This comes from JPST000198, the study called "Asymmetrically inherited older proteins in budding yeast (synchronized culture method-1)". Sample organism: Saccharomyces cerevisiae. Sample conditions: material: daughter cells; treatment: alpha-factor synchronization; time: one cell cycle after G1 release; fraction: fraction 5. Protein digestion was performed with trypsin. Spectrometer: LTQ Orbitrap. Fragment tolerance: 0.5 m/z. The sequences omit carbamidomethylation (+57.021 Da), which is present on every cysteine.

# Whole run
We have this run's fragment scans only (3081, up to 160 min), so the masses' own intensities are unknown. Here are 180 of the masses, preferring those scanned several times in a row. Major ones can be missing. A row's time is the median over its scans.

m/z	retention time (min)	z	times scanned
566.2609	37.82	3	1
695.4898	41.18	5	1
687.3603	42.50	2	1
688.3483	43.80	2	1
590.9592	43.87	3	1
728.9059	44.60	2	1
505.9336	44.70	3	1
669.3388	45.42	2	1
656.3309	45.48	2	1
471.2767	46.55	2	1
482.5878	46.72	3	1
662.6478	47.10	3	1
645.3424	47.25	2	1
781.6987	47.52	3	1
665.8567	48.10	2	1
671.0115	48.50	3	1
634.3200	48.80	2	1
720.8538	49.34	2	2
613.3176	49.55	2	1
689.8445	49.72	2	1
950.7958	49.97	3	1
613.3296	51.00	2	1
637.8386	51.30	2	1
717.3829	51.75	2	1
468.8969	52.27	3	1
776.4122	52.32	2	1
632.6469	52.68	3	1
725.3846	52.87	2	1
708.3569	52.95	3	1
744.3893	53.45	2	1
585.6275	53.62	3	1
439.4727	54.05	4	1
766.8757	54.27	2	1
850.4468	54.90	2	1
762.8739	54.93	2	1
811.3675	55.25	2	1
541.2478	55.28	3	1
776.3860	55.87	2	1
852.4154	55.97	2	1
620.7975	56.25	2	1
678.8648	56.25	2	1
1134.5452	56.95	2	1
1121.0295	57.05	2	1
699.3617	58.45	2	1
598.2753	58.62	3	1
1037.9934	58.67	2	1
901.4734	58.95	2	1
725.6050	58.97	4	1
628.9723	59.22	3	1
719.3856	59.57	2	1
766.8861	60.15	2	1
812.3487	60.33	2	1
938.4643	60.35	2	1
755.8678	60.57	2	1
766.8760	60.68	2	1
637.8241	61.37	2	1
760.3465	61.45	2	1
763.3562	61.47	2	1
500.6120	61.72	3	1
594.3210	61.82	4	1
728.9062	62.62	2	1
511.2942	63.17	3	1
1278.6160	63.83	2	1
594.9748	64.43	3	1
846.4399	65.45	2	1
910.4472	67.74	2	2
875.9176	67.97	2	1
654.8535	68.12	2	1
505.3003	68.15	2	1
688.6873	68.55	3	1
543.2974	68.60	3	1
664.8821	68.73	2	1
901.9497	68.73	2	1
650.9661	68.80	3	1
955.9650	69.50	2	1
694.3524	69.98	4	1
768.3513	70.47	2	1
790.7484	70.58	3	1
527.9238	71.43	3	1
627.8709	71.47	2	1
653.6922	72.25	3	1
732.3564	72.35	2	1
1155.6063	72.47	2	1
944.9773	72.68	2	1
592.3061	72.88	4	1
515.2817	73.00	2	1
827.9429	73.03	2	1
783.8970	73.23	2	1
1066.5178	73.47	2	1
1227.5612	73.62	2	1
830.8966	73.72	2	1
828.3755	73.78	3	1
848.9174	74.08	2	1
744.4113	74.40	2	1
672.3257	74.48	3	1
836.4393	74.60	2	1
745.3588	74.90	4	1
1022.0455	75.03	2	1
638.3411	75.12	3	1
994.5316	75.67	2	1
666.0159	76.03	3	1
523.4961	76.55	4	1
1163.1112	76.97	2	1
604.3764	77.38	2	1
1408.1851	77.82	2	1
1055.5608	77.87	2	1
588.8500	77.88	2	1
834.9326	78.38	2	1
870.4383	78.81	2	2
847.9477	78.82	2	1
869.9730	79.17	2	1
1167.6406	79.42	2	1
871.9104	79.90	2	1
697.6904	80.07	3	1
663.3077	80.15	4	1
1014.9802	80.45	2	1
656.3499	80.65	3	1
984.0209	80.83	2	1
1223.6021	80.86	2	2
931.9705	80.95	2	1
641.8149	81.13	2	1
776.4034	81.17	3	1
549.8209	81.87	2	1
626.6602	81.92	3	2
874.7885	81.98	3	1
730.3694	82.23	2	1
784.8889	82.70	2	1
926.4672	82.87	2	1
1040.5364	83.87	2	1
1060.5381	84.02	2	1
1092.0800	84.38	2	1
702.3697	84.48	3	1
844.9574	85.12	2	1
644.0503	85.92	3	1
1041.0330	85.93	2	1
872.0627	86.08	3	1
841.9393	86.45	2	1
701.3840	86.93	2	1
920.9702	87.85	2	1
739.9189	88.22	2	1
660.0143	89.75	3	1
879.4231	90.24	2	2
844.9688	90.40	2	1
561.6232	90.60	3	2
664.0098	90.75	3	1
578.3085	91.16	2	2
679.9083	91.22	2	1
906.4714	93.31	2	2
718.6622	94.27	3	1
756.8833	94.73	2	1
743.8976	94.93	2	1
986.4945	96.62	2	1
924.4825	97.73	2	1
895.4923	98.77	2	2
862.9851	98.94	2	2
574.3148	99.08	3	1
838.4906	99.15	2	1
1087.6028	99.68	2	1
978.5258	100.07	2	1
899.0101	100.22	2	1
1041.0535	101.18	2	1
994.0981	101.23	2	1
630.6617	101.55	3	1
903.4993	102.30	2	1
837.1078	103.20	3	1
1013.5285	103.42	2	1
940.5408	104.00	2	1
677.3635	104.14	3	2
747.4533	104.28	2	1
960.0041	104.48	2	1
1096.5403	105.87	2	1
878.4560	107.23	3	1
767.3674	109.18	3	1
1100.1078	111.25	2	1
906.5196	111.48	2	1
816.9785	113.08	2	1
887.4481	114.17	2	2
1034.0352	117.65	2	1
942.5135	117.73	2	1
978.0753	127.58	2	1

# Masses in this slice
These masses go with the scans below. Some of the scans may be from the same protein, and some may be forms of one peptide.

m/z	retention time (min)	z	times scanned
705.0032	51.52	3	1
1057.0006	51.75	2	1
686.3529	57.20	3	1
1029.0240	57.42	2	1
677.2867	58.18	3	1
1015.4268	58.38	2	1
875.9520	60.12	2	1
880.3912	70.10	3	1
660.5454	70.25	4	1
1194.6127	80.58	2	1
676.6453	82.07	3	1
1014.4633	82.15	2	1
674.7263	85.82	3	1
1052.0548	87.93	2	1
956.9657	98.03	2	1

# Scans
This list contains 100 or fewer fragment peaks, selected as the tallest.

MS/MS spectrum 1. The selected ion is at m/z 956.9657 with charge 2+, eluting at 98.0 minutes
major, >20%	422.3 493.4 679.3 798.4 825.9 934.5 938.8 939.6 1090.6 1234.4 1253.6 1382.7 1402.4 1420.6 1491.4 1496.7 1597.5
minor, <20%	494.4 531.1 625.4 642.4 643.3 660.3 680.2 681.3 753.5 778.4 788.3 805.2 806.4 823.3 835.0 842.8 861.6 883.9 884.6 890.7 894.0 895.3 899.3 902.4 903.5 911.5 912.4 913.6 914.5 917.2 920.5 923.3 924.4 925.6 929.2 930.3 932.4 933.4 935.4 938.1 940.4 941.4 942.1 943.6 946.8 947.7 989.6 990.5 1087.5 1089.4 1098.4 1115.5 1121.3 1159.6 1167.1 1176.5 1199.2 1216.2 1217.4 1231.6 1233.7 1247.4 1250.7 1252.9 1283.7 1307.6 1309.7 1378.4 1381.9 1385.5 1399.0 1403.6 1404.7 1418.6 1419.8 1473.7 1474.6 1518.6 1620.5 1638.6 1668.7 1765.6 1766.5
Match: MIATNEYEYLWAFQK(+6.02), probability 99%
From: DBF2 kinase activator protein MOB1 (MOB1, P40484)
Assigned peaks: 531.1: b5 | 643.3: b6-NH3 | 660.3: b6 | 798.4: y6 | 805.2: b7-H2O | 806.4: b7-NH3 | 823.3: b7 | 835.0: y13²⁺ | 924.4: a8 | 1087.5: a9 | 1090.6: y8 | 1098.4: b9-NH3 | 1115.5: b9 | 1253.6: y9 | 1382.7: y10 | 1496.7: y11 | 1668.7: y13

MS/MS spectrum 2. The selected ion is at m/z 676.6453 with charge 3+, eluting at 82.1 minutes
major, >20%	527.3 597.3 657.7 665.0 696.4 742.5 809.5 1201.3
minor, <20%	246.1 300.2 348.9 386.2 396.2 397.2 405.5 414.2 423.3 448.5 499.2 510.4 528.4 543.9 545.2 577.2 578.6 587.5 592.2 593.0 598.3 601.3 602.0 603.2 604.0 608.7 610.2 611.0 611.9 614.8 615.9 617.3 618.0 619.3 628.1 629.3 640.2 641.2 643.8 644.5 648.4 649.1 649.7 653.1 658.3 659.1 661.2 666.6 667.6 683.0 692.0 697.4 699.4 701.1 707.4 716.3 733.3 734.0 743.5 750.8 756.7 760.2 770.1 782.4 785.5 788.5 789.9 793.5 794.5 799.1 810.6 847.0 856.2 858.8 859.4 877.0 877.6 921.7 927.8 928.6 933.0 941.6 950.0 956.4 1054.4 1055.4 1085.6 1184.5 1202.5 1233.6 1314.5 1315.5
Match: EGMNLTCHEFIVSSFEK, probability 99%
From: Trehalose synthase complex regulatory subunit TPS3 (TPS3, P38426)
Assigned peaks: 300.2: b3-H2O | 414.2: b4-H2O | 423.3: y3 | 510.4: y4 | 527.3: b5-H2O or y13-H2O³⁺ | 597.3: y5 | 598.3: y5 M+1 | 601.3: b10-H2O²⁺ | 610.2: b10²⁺ | 611.9: y10²⁺ | 657.7: b11-H2O²⁺ | 692.0: y11²⁺ | 696.4: y6 | 697.4: y6 M+1 | 707.4: b12-H2O²⁺ | 716.3: b12²⁺ | 742.5: y12²⁺ | 799.1: y13²⁺ | 809.5: y7 | 810.6: y7 M+1 | 856.2: y14²⁺ | 877.0: b15²⁺ | 921.7: y15²⁺ | 956.4: y8 | 1054.4: b9-H2O | 1055.4: b9-H2O M+1

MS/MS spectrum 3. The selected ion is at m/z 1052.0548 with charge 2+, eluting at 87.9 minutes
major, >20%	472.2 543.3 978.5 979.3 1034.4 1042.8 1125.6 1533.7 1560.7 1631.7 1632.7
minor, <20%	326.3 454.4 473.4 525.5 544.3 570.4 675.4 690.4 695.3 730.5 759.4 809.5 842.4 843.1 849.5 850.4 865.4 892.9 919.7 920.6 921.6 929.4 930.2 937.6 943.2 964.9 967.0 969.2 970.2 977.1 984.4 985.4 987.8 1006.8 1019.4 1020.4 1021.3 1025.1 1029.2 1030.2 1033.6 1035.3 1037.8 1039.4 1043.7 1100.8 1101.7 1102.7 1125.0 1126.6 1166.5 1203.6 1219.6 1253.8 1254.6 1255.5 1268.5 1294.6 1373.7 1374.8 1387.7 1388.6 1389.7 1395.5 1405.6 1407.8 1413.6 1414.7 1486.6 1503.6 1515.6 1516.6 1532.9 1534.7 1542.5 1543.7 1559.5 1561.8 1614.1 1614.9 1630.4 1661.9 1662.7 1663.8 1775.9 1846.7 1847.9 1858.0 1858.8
Match: K(+6.02)QAIECLEGMQLFAPEVK(+6.02), probability 30%
From: Leucine--tRNA ligase, cytoplasmic (CDC60, P26637), if the peptide is right
Assigned peaks: 809.5: y7 | 849.5: b7 | 850.4: b7 M+1 | 937.6: y8 | 978.5: b8 | 1042.8: precursor-H2O²⁺ | 1125.6: y10 | 1126.6: y10 M+1 | 1166.5: b10 | 1254.6: y11 | 1255.5: y11 M+1 | 1294.6: b11 | 1407.8: b12

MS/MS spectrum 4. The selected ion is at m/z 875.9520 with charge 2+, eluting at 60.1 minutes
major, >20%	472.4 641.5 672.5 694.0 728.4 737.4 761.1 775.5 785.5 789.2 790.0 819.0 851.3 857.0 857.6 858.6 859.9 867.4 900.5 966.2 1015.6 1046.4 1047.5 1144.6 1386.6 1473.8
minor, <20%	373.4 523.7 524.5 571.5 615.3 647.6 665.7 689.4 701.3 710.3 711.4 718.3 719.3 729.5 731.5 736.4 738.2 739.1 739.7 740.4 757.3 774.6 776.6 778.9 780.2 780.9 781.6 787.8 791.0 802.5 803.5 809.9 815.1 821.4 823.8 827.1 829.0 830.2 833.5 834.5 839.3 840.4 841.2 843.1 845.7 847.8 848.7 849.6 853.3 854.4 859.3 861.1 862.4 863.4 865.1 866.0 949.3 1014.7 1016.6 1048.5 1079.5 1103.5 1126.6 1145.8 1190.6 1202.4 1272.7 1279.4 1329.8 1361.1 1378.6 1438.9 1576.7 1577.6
Match: NYSGGKEDDITVVVVR, probability 99%
From: Protein phosphatase 2C homolog 7, mitochondrial (PTC7, P38797)
Assigned peaks: 373.4: y3 | 472.4: y4 | 571.5: y5 | 672.5: y6 | 694.0: y13²⁺ | 718.3: b7-H2O | 736.4: b7 | 737.4: y14²⁺ | 785.5: y7 | 819.0: y15²⁺ | 851.3: b8 | 867.4: precursor-H2O²⁺ | 900.5: y8 | 949.3: b9-NH3 | 966.2: b9 | 1015.6: y9 | 1016.6: y9 M+1 | 1079.5: b10 | 1144.6: y10 | 1145.8: y10 M+1 | 1272.7: y11 | 1329.8: y12 | 1378.6: b13 | 1386.6: y13 | 1473.8: y14 | 1576.7: b15 | 1577.6: b15 M+1

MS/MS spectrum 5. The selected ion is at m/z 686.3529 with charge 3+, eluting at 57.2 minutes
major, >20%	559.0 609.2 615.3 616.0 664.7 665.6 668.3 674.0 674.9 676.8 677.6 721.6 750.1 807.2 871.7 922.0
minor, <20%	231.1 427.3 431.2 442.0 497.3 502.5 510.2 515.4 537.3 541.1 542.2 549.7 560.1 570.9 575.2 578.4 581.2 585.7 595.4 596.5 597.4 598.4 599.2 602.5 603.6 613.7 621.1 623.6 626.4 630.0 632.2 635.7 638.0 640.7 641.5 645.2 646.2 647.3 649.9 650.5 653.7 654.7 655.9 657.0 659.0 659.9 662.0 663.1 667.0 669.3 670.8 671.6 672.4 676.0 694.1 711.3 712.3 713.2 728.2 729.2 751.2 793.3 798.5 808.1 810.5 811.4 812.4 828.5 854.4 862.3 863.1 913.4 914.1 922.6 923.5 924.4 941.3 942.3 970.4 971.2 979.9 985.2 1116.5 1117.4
Match: VDTENGIVIPHAHGDEVVR, probability 99%
From: Uncharacterized WD repeat-containing protein YNL035C (YNL035C, P53962)
Assigned peaks: 559.0: b5 | 560.1: b5 M+1 | 615.3: y11²⁺ | 616.0: b6 | 664.7: y12²⁺ | 674.0: y6 | 721.6: y13²⁺ | 729.2: b7 | 750.1: y14²⁺ | 807.2: y15²⁺ | 871.7: y16²⁺ | 922.0: y17²⁺ | 941.3: b9 | 979.9: y18²⁺ | 1116.5: y10 | 1117.4: y10 M+1

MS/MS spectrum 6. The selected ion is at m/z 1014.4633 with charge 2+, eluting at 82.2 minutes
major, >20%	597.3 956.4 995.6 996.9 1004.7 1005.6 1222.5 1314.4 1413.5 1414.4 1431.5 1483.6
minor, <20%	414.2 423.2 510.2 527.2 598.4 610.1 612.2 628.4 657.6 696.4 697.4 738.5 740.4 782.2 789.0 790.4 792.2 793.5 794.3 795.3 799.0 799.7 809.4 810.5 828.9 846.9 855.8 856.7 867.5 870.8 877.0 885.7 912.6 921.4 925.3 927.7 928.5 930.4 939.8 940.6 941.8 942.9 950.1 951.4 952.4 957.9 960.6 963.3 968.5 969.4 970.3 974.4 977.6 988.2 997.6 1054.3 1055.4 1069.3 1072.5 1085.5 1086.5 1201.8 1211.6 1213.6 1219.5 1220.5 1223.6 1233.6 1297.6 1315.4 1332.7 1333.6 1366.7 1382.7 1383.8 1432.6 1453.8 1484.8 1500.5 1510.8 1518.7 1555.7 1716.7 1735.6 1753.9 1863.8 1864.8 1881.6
The same neutral mass as scan 2, in a different charge state and at about the same time. The peaks in common include that scan's y4, y5, y6, y7, y8, y13²⁺, y14²⁺ and y15²⁺.
Match: EGMNLTCHEFIVSSFEK, probability 99%
From: Trehalose synthase complex regulatory subunit TPS3 (TPS3, P38426)
Assigned peaks: 414.2: b4-H2O | 423.2: y3 | 510.2: y4 | 527.2: b5-H2O | 597.3: y5 | 598.4: y5 M+1 | 628.4: b6-H2O | 696.4: y6 | 697.4: y6 M+1 | 799.0: y13²⁺ | 809.4: y7 | 810.5: y7 M+1 | 855.8: y14²⁺ | 877.0: b15²⁺ | 921.4: y15²⁺ | 925.3: b8-H2O | 950.1: y16²⁺ | 956.4: y8 | 1005.6: precursor-H2O²⁺ | 1054.3: b9-H2O | 1072.5: b9 | 1085.5: y9 | 1219.5: b10 | 1222.5: y10 | 1223.6: y10 M+1 | 1314.4: b11-H2O | 1315.4: b11-H2O M+1 | 1332.7: b11 | 1382.7: y11 | 1383.8: y11 M+1 | 1413.5: b12-H2O | 1414.4: b12-H2O M+1 | 1431.5: b12 | 1432.6: b12 M+1 | 1483.6: y12 | 1484.8: y12 M+1 | 1500.5: b13-H2O | 1518.7: b13 | 1735.6: b15-NH3 | 1863.8: b16-H2O

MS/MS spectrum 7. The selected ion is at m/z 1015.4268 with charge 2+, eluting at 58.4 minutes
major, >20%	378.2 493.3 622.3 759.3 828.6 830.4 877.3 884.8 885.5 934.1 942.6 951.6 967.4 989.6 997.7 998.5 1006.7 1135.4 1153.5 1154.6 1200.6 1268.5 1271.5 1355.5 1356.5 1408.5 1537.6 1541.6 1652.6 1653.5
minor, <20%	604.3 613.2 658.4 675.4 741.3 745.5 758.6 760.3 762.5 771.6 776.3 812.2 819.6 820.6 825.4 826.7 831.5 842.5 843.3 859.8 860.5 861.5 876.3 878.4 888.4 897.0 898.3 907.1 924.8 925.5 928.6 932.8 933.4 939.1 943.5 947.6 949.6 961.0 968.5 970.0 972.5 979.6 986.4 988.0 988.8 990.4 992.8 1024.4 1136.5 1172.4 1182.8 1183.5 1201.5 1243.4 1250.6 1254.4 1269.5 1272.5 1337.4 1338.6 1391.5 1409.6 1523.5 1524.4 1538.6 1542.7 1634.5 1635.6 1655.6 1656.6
Match: FNLNWSDEGHAHEDCAK, probability 99%
From: LOG family protein YJL055W (YJL055W, P47044)
Assigned peaks: 378.2: y3 | 493.3: y4 | 604.3: y5-H2O | 622.3: y5 | 658.4: b5-NH3 | 675.4: b5 | 741.3: y6-H2O | 745.5: b6-NH3 | 759.3: y6 | 760.3: y6 M+1 | 762.5: b6 or y13-H2O²⁺ | 771.6: y13²⁺ | 828.6: y14²⁺ | 830.4: y7 | 831.5: y7 M+1 | 860.5: b7-NH3 | 861.5: b7-NH3 M+1 | 877.3: b7 | 878.4: b7 M+1 | 884.8: y15²⁺ | 907.1: b15²⁺ | 949.6: y8-H2O | 967.4: y8 | 968.5: y8 M+1 | 1006.7: precursor-H2O²⁺ | 1024.4: y9 | 1153.5: y10 | 1154.6: y10 M+1 | 1183.5: b10-NH3 | 1200.6: b10 | 1201.5: b10 M+1 | 1250.6: y11-H2O | 1254.4: b11-NH3 | 1268.5: y11 | 1269.5: y11 M+1 | 1271.5: b11 | 1272.5: b11 M+1 | 1355.5: y12 | 1356.5: y12 M+1 | 1391.5: b12-NH3 | 1408.5: b12 | 1409.6: b12 M+1 | 1537.6: b13 | 1538.6: b13 M+1 | 1541.6: y13 | 1542.7: y13 M+1 | 1652.6: b14 | 1653.5: b14 M+1 | 1655.6: y14 | 1656.6: y14 M+1

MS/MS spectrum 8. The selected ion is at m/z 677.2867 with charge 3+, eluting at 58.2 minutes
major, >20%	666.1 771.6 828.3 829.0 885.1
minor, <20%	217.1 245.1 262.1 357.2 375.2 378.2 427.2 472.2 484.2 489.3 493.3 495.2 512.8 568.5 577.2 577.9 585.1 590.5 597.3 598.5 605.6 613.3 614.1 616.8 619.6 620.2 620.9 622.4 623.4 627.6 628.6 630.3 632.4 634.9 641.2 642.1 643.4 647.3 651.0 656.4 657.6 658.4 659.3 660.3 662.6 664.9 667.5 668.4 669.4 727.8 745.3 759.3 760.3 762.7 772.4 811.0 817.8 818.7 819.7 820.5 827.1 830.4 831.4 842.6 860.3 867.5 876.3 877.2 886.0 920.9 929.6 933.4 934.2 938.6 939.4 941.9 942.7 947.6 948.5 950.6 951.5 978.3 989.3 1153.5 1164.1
The same neutral mass as scan 7, in a different charge state and at about the same time. Recurring here: that scan's y3, y6, y7, y13²⁺, y14²⁺ and y15²⁺.
Match: FNLNWSDEGHAHEDCAK, probability 99%
From: LOG family protein YJL055W (YJL055W, P47044)
Assigned peaks: 262.1: b2 | 375.2: b3 | 378.2: y3 | 472.2: b4-NH3 | 489.3: b4 | 512.8: y9²⁺ | 568.5: y10-H2O²⁺ | 577.2: y10²⁺ | 590.5: y15³⁺ | 634.9: y11²⁺ | 658.4: b5-NH3 | 759.3: y6 | 760.3: y6 M+1 | 771.6: y13²⁺ | 827.1: b14²⁺ | 828.3: y14²⁺ | 830.4: y7 | 831.4: y7 M+1 | 885.1: y15²⁺ | 941.9: y16²⁺

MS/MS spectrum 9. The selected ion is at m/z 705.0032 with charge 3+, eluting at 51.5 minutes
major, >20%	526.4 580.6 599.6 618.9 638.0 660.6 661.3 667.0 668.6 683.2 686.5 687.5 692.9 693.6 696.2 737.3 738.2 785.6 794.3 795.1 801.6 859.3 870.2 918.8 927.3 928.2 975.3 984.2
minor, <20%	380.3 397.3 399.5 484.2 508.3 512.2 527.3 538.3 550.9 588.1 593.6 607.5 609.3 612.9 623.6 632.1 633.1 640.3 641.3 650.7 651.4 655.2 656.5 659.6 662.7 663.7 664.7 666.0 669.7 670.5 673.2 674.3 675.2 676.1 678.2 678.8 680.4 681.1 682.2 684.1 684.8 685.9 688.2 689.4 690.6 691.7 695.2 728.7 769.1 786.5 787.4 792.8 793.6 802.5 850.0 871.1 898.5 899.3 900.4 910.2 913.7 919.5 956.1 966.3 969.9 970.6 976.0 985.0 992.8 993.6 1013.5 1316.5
Match: DSDGHQFIITSDRDEHIK, probability 99%
From: tRNA (guanine-N(7)-)-methyltransferase non-catalytic subunit TRM82 (TRM82, Q03774)
Assigned peaks: 380.3: y3-NH3 | 397.3: y3 | 484.2: a5 | 508.3: y4-H2O | 512.2: b5 | 526.4: y4 | 527.3: y4 M+1 | 550.9: y9²⁺ | 599.6: y15³⁺ | 607.5: y10²⁺ | 638.0: y16³⁺ | 640.3: b6 | 667.0: y17³⁺ | 737.3: y12²⁺ or b13²⁺ | 794.3: b14²⁺ | 801.6: y13²⁺ | 850.0: b15-H2O²⁺ | 859.3: b15²⁺ | 870.2: y14²⁺ | 898.5: y15²⁺ | 927.3: b16²⁺ | 956.1: y16²⁺ | 984.2: b17²⁺ | 1013.5: b9 | 1316.5: b12

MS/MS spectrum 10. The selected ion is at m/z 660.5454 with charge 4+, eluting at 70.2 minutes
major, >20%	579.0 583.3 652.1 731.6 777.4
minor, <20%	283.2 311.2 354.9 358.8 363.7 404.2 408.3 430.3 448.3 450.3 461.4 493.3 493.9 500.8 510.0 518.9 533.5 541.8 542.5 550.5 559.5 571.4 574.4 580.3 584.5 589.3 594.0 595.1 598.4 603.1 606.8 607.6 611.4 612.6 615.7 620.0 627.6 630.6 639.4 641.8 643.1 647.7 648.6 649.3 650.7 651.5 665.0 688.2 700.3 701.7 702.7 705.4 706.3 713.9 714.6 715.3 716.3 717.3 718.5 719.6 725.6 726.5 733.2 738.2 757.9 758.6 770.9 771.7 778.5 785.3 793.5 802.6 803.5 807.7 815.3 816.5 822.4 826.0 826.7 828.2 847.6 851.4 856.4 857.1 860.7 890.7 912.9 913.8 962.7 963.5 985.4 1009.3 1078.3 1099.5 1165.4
Match: YFHSDRDDEYVLNGIVHECDR, probability 99%
From: Enhancer of translation termination 1 (ETT1, Q08421)
Assigned peaks: 283.2: a2 | 448.3: b3 | 450.3: y3 | 579.0: y4 | 583.3: b9²⁺ | 606.8: y10²⁺ | 714.6: b11²⁺ | 716.3: y5 | 717.3: y5 M+1 | 731.6: y18³⁺ | 770.9: b12²⁺ | 777.4: y19³⁺ | 802.6: y13²⁺ | 815.3: y6 | 816.5: y6 M+1 | 856.4: b14²⁺ | 912.9: b15²⁺ | 962.7: b16²⁺

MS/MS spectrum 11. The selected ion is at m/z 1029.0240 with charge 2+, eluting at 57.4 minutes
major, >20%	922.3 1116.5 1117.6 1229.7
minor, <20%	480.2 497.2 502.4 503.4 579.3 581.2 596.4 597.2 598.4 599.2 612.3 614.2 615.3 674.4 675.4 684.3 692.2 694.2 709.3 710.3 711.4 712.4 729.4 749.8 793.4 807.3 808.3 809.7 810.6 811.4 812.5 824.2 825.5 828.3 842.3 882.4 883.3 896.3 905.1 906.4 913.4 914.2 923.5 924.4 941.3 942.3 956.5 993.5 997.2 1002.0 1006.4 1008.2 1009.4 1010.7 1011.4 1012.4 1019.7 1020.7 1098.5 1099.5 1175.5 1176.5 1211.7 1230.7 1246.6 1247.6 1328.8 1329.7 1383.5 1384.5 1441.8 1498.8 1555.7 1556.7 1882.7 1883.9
The same neutral mass as scan 5, at another charge and at about the same time. Shared peaks include scan 5's b9, y6, y10, y14²⁺ and y17²⁺.
Match: VDTENGIVIPHAHGDEVVR, probability 99%
From: Uncharacterized WD repeat-containing protein YNL035C (YNL035C, P53962)
Assigned peaks: 502.4: y4 | 503.4: y4 M+1 | 674.4: y6 | 675.4: y6 M+1 | 711.4: b7-H2O | 749.8: y14²⁺ | 811.4: y7 or b8-NH3 | 828.3: b8 | 882.4: y8 | 883.3: y8 M+1 | 922.3: y17²⁺ | 924.4: b9-NH3 | 941.3: b9 | 942.3: b9 M+1 | 1010.7: a10 | 1019.7: y9 | 1098.5: y10-H2O | 1116.5: y10 | 1117.6: y10 M+1 | 1175.5: b11 | 1176.5: b11 M+1 | 1229.7: y11 | 1230.7: y11 M+1 | 1246.6: b12 | 1247.6: b12 M+1 | 1328.8: y12 | 1329.7: y12 M+1 | 1555.7: b15 | 1556.7: b15 M+1

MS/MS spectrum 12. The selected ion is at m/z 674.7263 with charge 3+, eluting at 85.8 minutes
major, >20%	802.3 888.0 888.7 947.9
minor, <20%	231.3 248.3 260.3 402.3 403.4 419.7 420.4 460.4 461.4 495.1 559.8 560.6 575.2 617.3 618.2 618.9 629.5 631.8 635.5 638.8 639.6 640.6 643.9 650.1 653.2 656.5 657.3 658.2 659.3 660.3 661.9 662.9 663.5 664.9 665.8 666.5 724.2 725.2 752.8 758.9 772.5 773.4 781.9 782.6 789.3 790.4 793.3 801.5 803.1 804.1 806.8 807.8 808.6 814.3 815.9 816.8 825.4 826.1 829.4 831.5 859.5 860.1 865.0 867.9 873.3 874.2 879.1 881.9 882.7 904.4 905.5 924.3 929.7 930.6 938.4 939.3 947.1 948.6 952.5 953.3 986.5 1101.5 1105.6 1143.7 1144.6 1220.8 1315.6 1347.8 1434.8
Match: QKFKHSFTSPIFISLLK picked at isotope +1, probability 45%
From: Inositol hexakisphosphate and diphosphoinositol-pentakisphosphate kinase (VIP1, Q06685), if the peptide is right
Assigned peaks: 260.3: y2 | 460.4: y4 | 461.4: y4 M+1 | 781.9: b13²⁺ | 881.9: b15²⁺ | 947.1: y16²⁺ | 986.5: b8-H2O

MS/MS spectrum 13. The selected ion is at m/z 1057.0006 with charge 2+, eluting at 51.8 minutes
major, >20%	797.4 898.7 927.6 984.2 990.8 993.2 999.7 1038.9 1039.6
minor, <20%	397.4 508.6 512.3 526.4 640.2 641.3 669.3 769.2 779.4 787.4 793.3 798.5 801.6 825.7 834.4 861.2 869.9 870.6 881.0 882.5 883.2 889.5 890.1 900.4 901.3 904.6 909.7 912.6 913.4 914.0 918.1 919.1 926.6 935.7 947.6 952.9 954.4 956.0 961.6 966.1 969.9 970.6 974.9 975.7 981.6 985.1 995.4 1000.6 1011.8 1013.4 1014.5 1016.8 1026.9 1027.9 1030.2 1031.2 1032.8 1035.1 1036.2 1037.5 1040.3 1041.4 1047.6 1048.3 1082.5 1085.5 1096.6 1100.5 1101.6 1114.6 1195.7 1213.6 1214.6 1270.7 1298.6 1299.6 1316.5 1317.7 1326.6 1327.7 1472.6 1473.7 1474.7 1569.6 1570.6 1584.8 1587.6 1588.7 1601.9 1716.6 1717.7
Same neutral mass as scan 9, at another charge and at about the same time. Shared peaks include that scan's b9, b12, b16²⁺, b17²⁺, y4, y14²⁺, y15²⁺ and y16²⁺.
Match: DSDGHQFIITSDRDEHIK, probability 99%
From: tRNA (guanine-N(7)-)-methyltransferase non-catalytic subunit TRM82 (TRM82, Q03774)
Assigned peaks: 512.3: b5 | 526.4: y4 | 640.2: b6 | 641.3: y5 | 779.4: y6-H2O | 787.4: b7 | 797.4: y6 | 798.5: y6 M+1 | 869.9: y14²⁺ | 882.5: b8-H2O | 889.5: y15-H2O²⁺ | 898.7: y15²⁺ | 900.4: b8 | 901.3: b8 M+1 | 912.6: y7 | 927.6: b16²⁺ | 956.0: y16²⁺ | 974.9: b17-H2O²⁺ | 984.2: b17²⁺ | 990.8: y17-H2O²⁺ | 995.4: b9-H2O | 999.7: y17²⁺ | 1013.4: b9 | 1014.5: b9 M+1 | 1082.5: y9-H2O | 1100.5: y9 | 1101.6: y9 M+1 | 1114.6: b10 | 1195.7: y10-H2O | 1213.6: y10 | 1214.6: y10 M+1 | 1298.6: b12-H2O | 1299.6: b12-NH3 | 1316.5: b12 | 1317.7: b12 M+1 | 1326.6: y11 | 1327.7: y11 M+1 | 1472.6: b13 | 1473.7: y12 | 1474.7: y12 M+1 | 1569.6: b14-H2O | 1570.6: b14-H2O M+1 | 1584.8: y13-NH3 | 1587.6: b14 | 1588.7: b14 M+1 | 1601.9: y13

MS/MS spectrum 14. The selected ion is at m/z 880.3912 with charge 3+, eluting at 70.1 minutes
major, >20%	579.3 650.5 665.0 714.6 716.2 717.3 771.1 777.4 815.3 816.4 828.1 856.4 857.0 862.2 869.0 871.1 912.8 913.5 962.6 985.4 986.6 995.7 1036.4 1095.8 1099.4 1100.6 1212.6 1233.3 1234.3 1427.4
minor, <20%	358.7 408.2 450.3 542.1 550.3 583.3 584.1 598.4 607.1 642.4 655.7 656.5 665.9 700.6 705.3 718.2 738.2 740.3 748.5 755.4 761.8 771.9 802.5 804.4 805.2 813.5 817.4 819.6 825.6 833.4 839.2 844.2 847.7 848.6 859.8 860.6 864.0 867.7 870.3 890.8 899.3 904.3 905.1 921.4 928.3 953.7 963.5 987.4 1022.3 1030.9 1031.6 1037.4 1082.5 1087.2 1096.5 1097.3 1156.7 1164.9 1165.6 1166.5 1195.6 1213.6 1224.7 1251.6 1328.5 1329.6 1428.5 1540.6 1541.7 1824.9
Same neutral mass as scan 10, in a different charge state and at about the same time. Recurring here: that scan's b15²⁺, b16²⁺, y3, y4, y5, y6, y10²⁺ and y13²⁺.
Match: YFHSDRDDEYVLNGIVHECDR, probability 99%
From: Enhancer of translation termination 1 (ETT1, Q08421)
Assigned peaks: 358.7: y5²⁺ | 408.2: y6²⁺ | 450.3: y3 | 550.3: y9²⁺ | 579.3: y4 | 583.3: b9²⁺ | 607.1: y10²⁺ | 655.7: b10-H2O²⁺ | 656.5: y11²⁺ | 665.0: b10²⁺ | 705.3: b11-H2O²⁺ | 714.6: b11²⁺ | 716.2: y5 | 717.3: y5 M+1 | 761.8: b12-H2O²⁺ | 771.1: b12²⁺ | 802.5: y13²⁺ | 815.3: y6 | 816.4: y6 M+1 | 828.1: b13²⁺ | 856.4: b14²⁺ | 859.8: y14²⁺ | 912.8: b15²⁺ | 921.4: b7 | 928.3: y7 | 962.6: b16²⁺ | 985.4: y8 | 986.6: y8 M+1 | 995.7: y16²⁺ | 1030.9: b17²⁺ | 1036.4: b8 | 1037.4: b8 M+1 | 1082.5: y9-NH3 | 1095.8: b18²⁺ | 1099.4: y9 | 1100.6: y9 M+1 | 1164.9: y19²⁺ | 1195.6: y10-NH3 | 1212.6: y10 | 1213.6: y10 M+1 | 1233.3: b20²⁺ | 1328.5: b10 | 1329.6: b10 M+1 | 1427.4: b11 | 1428.5: b11 M+1 | 1540.6: b12 | 1541.7: b12 M+1 | 1824.9: b15

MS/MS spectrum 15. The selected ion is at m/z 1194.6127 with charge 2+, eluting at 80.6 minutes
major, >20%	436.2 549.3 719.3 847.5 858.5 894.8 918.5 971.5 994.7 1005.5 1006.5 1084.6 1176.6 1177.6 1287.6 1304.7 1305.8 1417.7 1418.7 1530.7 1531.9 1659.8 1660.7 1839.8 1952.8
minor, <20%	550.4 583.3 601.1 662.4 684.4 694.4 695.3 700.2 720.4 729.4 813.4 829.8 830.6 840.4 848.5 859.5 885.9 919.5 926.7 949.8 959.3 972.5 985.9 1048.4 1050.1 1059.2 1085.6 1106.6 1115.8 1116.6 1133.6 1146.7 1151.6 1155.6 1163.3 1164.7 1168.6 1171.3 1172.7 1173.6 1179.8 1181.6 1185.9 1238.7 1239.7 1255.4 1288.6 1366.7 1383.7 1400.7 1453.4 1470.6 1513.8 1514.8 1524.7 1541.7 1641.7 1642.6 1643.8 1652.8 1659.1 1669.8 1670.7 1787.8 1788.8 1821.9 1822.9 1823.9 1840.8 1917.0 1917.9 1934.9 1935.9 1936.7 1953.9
Match: SALEAEKELLNGQSAQGIITCR, probability 99%
From: Glycerol-3-phosphate dehydrogenase [NAD(+)] 2, mitochondrial (GPD2, P41911)
Assigned peaks: 436.2: y3 | 549.3: y4 | 550.4: y4 M+1 | 583.3: b6-H2O | 601.1: b6 | 662.4: y5 | 719.3: y6 | 720.4: y6 M+1 | 729.4: b7 | 830.6: y15²⁺ or a8 | 840.4: b8-H2O | 847.5: y7 | 848.5: y7 M+1 | 858.5: b8 | 859.5: b8 M+1 | 894.8: y16²⁺ | 918.5: y8 | 919.5: y8 M+1 | 971.5: b9 | 972.5: b9 M+1 | 994.7: y18²⁺ | 1005.5: y9 | 1006.5: y9 M+1 | 1059.2: y19²⁺ | 1084.6: b10 | 1085.6: b10 M+1 | 1115.8: y20²⁺ | 1133.6: y10 | 1172.7: y11-H2O | 1173.6: y11-H2O M+1 | 1181.6: b11-NH3 | 1238.7: b12-NH3 | 1239.7: b12-NH3 M+1 | 1287.6: y12-NH3 | 1288.6: y12-NH3 M+1 | 1304.7: y12 | 1305.8: y12 M+1 | 1366.7: b13-NH3 | 1383.7: b13 | 1400.7: y13-NH3 | 1417.7: y13 | 1418.7: y13 M+1 | 1470.6: b14 | 1513.8: y14-NH3 or a15 | 1524.7: b15-NH3 | 1530.7: y14 | 1531.9: y14 M+1 | 1541.7: b15 | 1652.8: b16-NH3 | 1659.8: y15 | 1660.7: y15 M+1 | 1669.8: b16 | 1670.7: b16 M+1 | 1787.8: y16 | 1788.8: y16 M+1 | 1821.9: b18-H2O | 1822.9: b18-NH3 | 1823.9: b18-NH3 M+1 | 1839.8: b18 | 1840.8: b18 M+1 | 1917.0: y17 | 1917.9: y17 M+1 | 1934.9: b19-H2O | 1935.9: b19-NH3 | 1936.7: b19-NH3 M+1 | 1952.8: b19 | 1953.9: b19 M+1

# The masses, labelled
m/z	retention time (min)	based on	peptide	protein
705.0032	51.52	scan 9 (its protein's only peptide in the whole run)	DSDGHQFIITSDRDEHIK	TRM82 (rests on one peptide)
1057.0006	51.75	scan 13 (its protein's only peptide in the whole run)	DSDGHQFIITSDRDEHIK	TRM82 (rests on one peptide)
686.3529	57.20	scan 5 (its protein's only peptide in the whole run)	VDTENGIVIPHAHGDEVVR	YNL035C (rests on one peptide)
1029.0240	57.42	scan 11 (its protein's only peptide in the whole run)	VDTENGIVIPHAHGDEVVR	YNL035C (rests on one peptide)
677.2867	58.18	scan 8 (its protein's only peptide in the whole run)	FNLNWSDEGHAHEDCAK	YJL055W (rests on one peptide)
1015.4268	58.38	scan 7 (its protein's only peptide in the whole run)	FNLNWSDEGHAHEDCAK	YJL055W (rests on one peptide)
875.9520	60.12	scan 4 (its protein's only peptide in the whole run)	NYSGGKEDDITVVVVR	PTC7 (rests on one peptide)
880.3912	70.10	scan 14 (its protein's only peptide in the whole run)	YFHSDRDDEYVLNGIVHECDR	ETT1 (rests on one peptide)
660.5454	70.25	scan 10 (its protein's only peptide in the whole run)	YFHSDRDDEYVLNGIVHECDR	ETT1 (rests on one peptide)
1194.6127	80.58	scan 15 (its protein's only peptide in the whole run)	SALEAEKELLNGQSAQGIITCR	GPD2 (rests on one peptide)
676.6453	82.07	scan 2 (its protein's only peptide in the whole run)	EGMNLTCHEFIVSSFEK	TPS3 (rests on one peptide)
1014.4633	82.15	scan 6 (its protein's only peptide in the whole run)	EGMNLTCHEFIVSSFEK	TPS3 (rests on one peptide)
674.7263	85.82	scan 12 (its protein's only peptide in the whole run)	QKFKHSFTSPIFISLLK picked at isotope +1 (only a guess)	VIP1, if the peptide is right (rests on one peptide)
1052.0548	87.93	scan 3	K(+6.02)QAIECLEGMQLFAPEVK(+6.02) (only a guess)	CDC60, if the peptide is right
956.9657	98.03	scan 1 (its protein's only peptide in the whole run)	MIATNEYEYLWAFQK(+6.02)	MOB1 (rests on one peptide)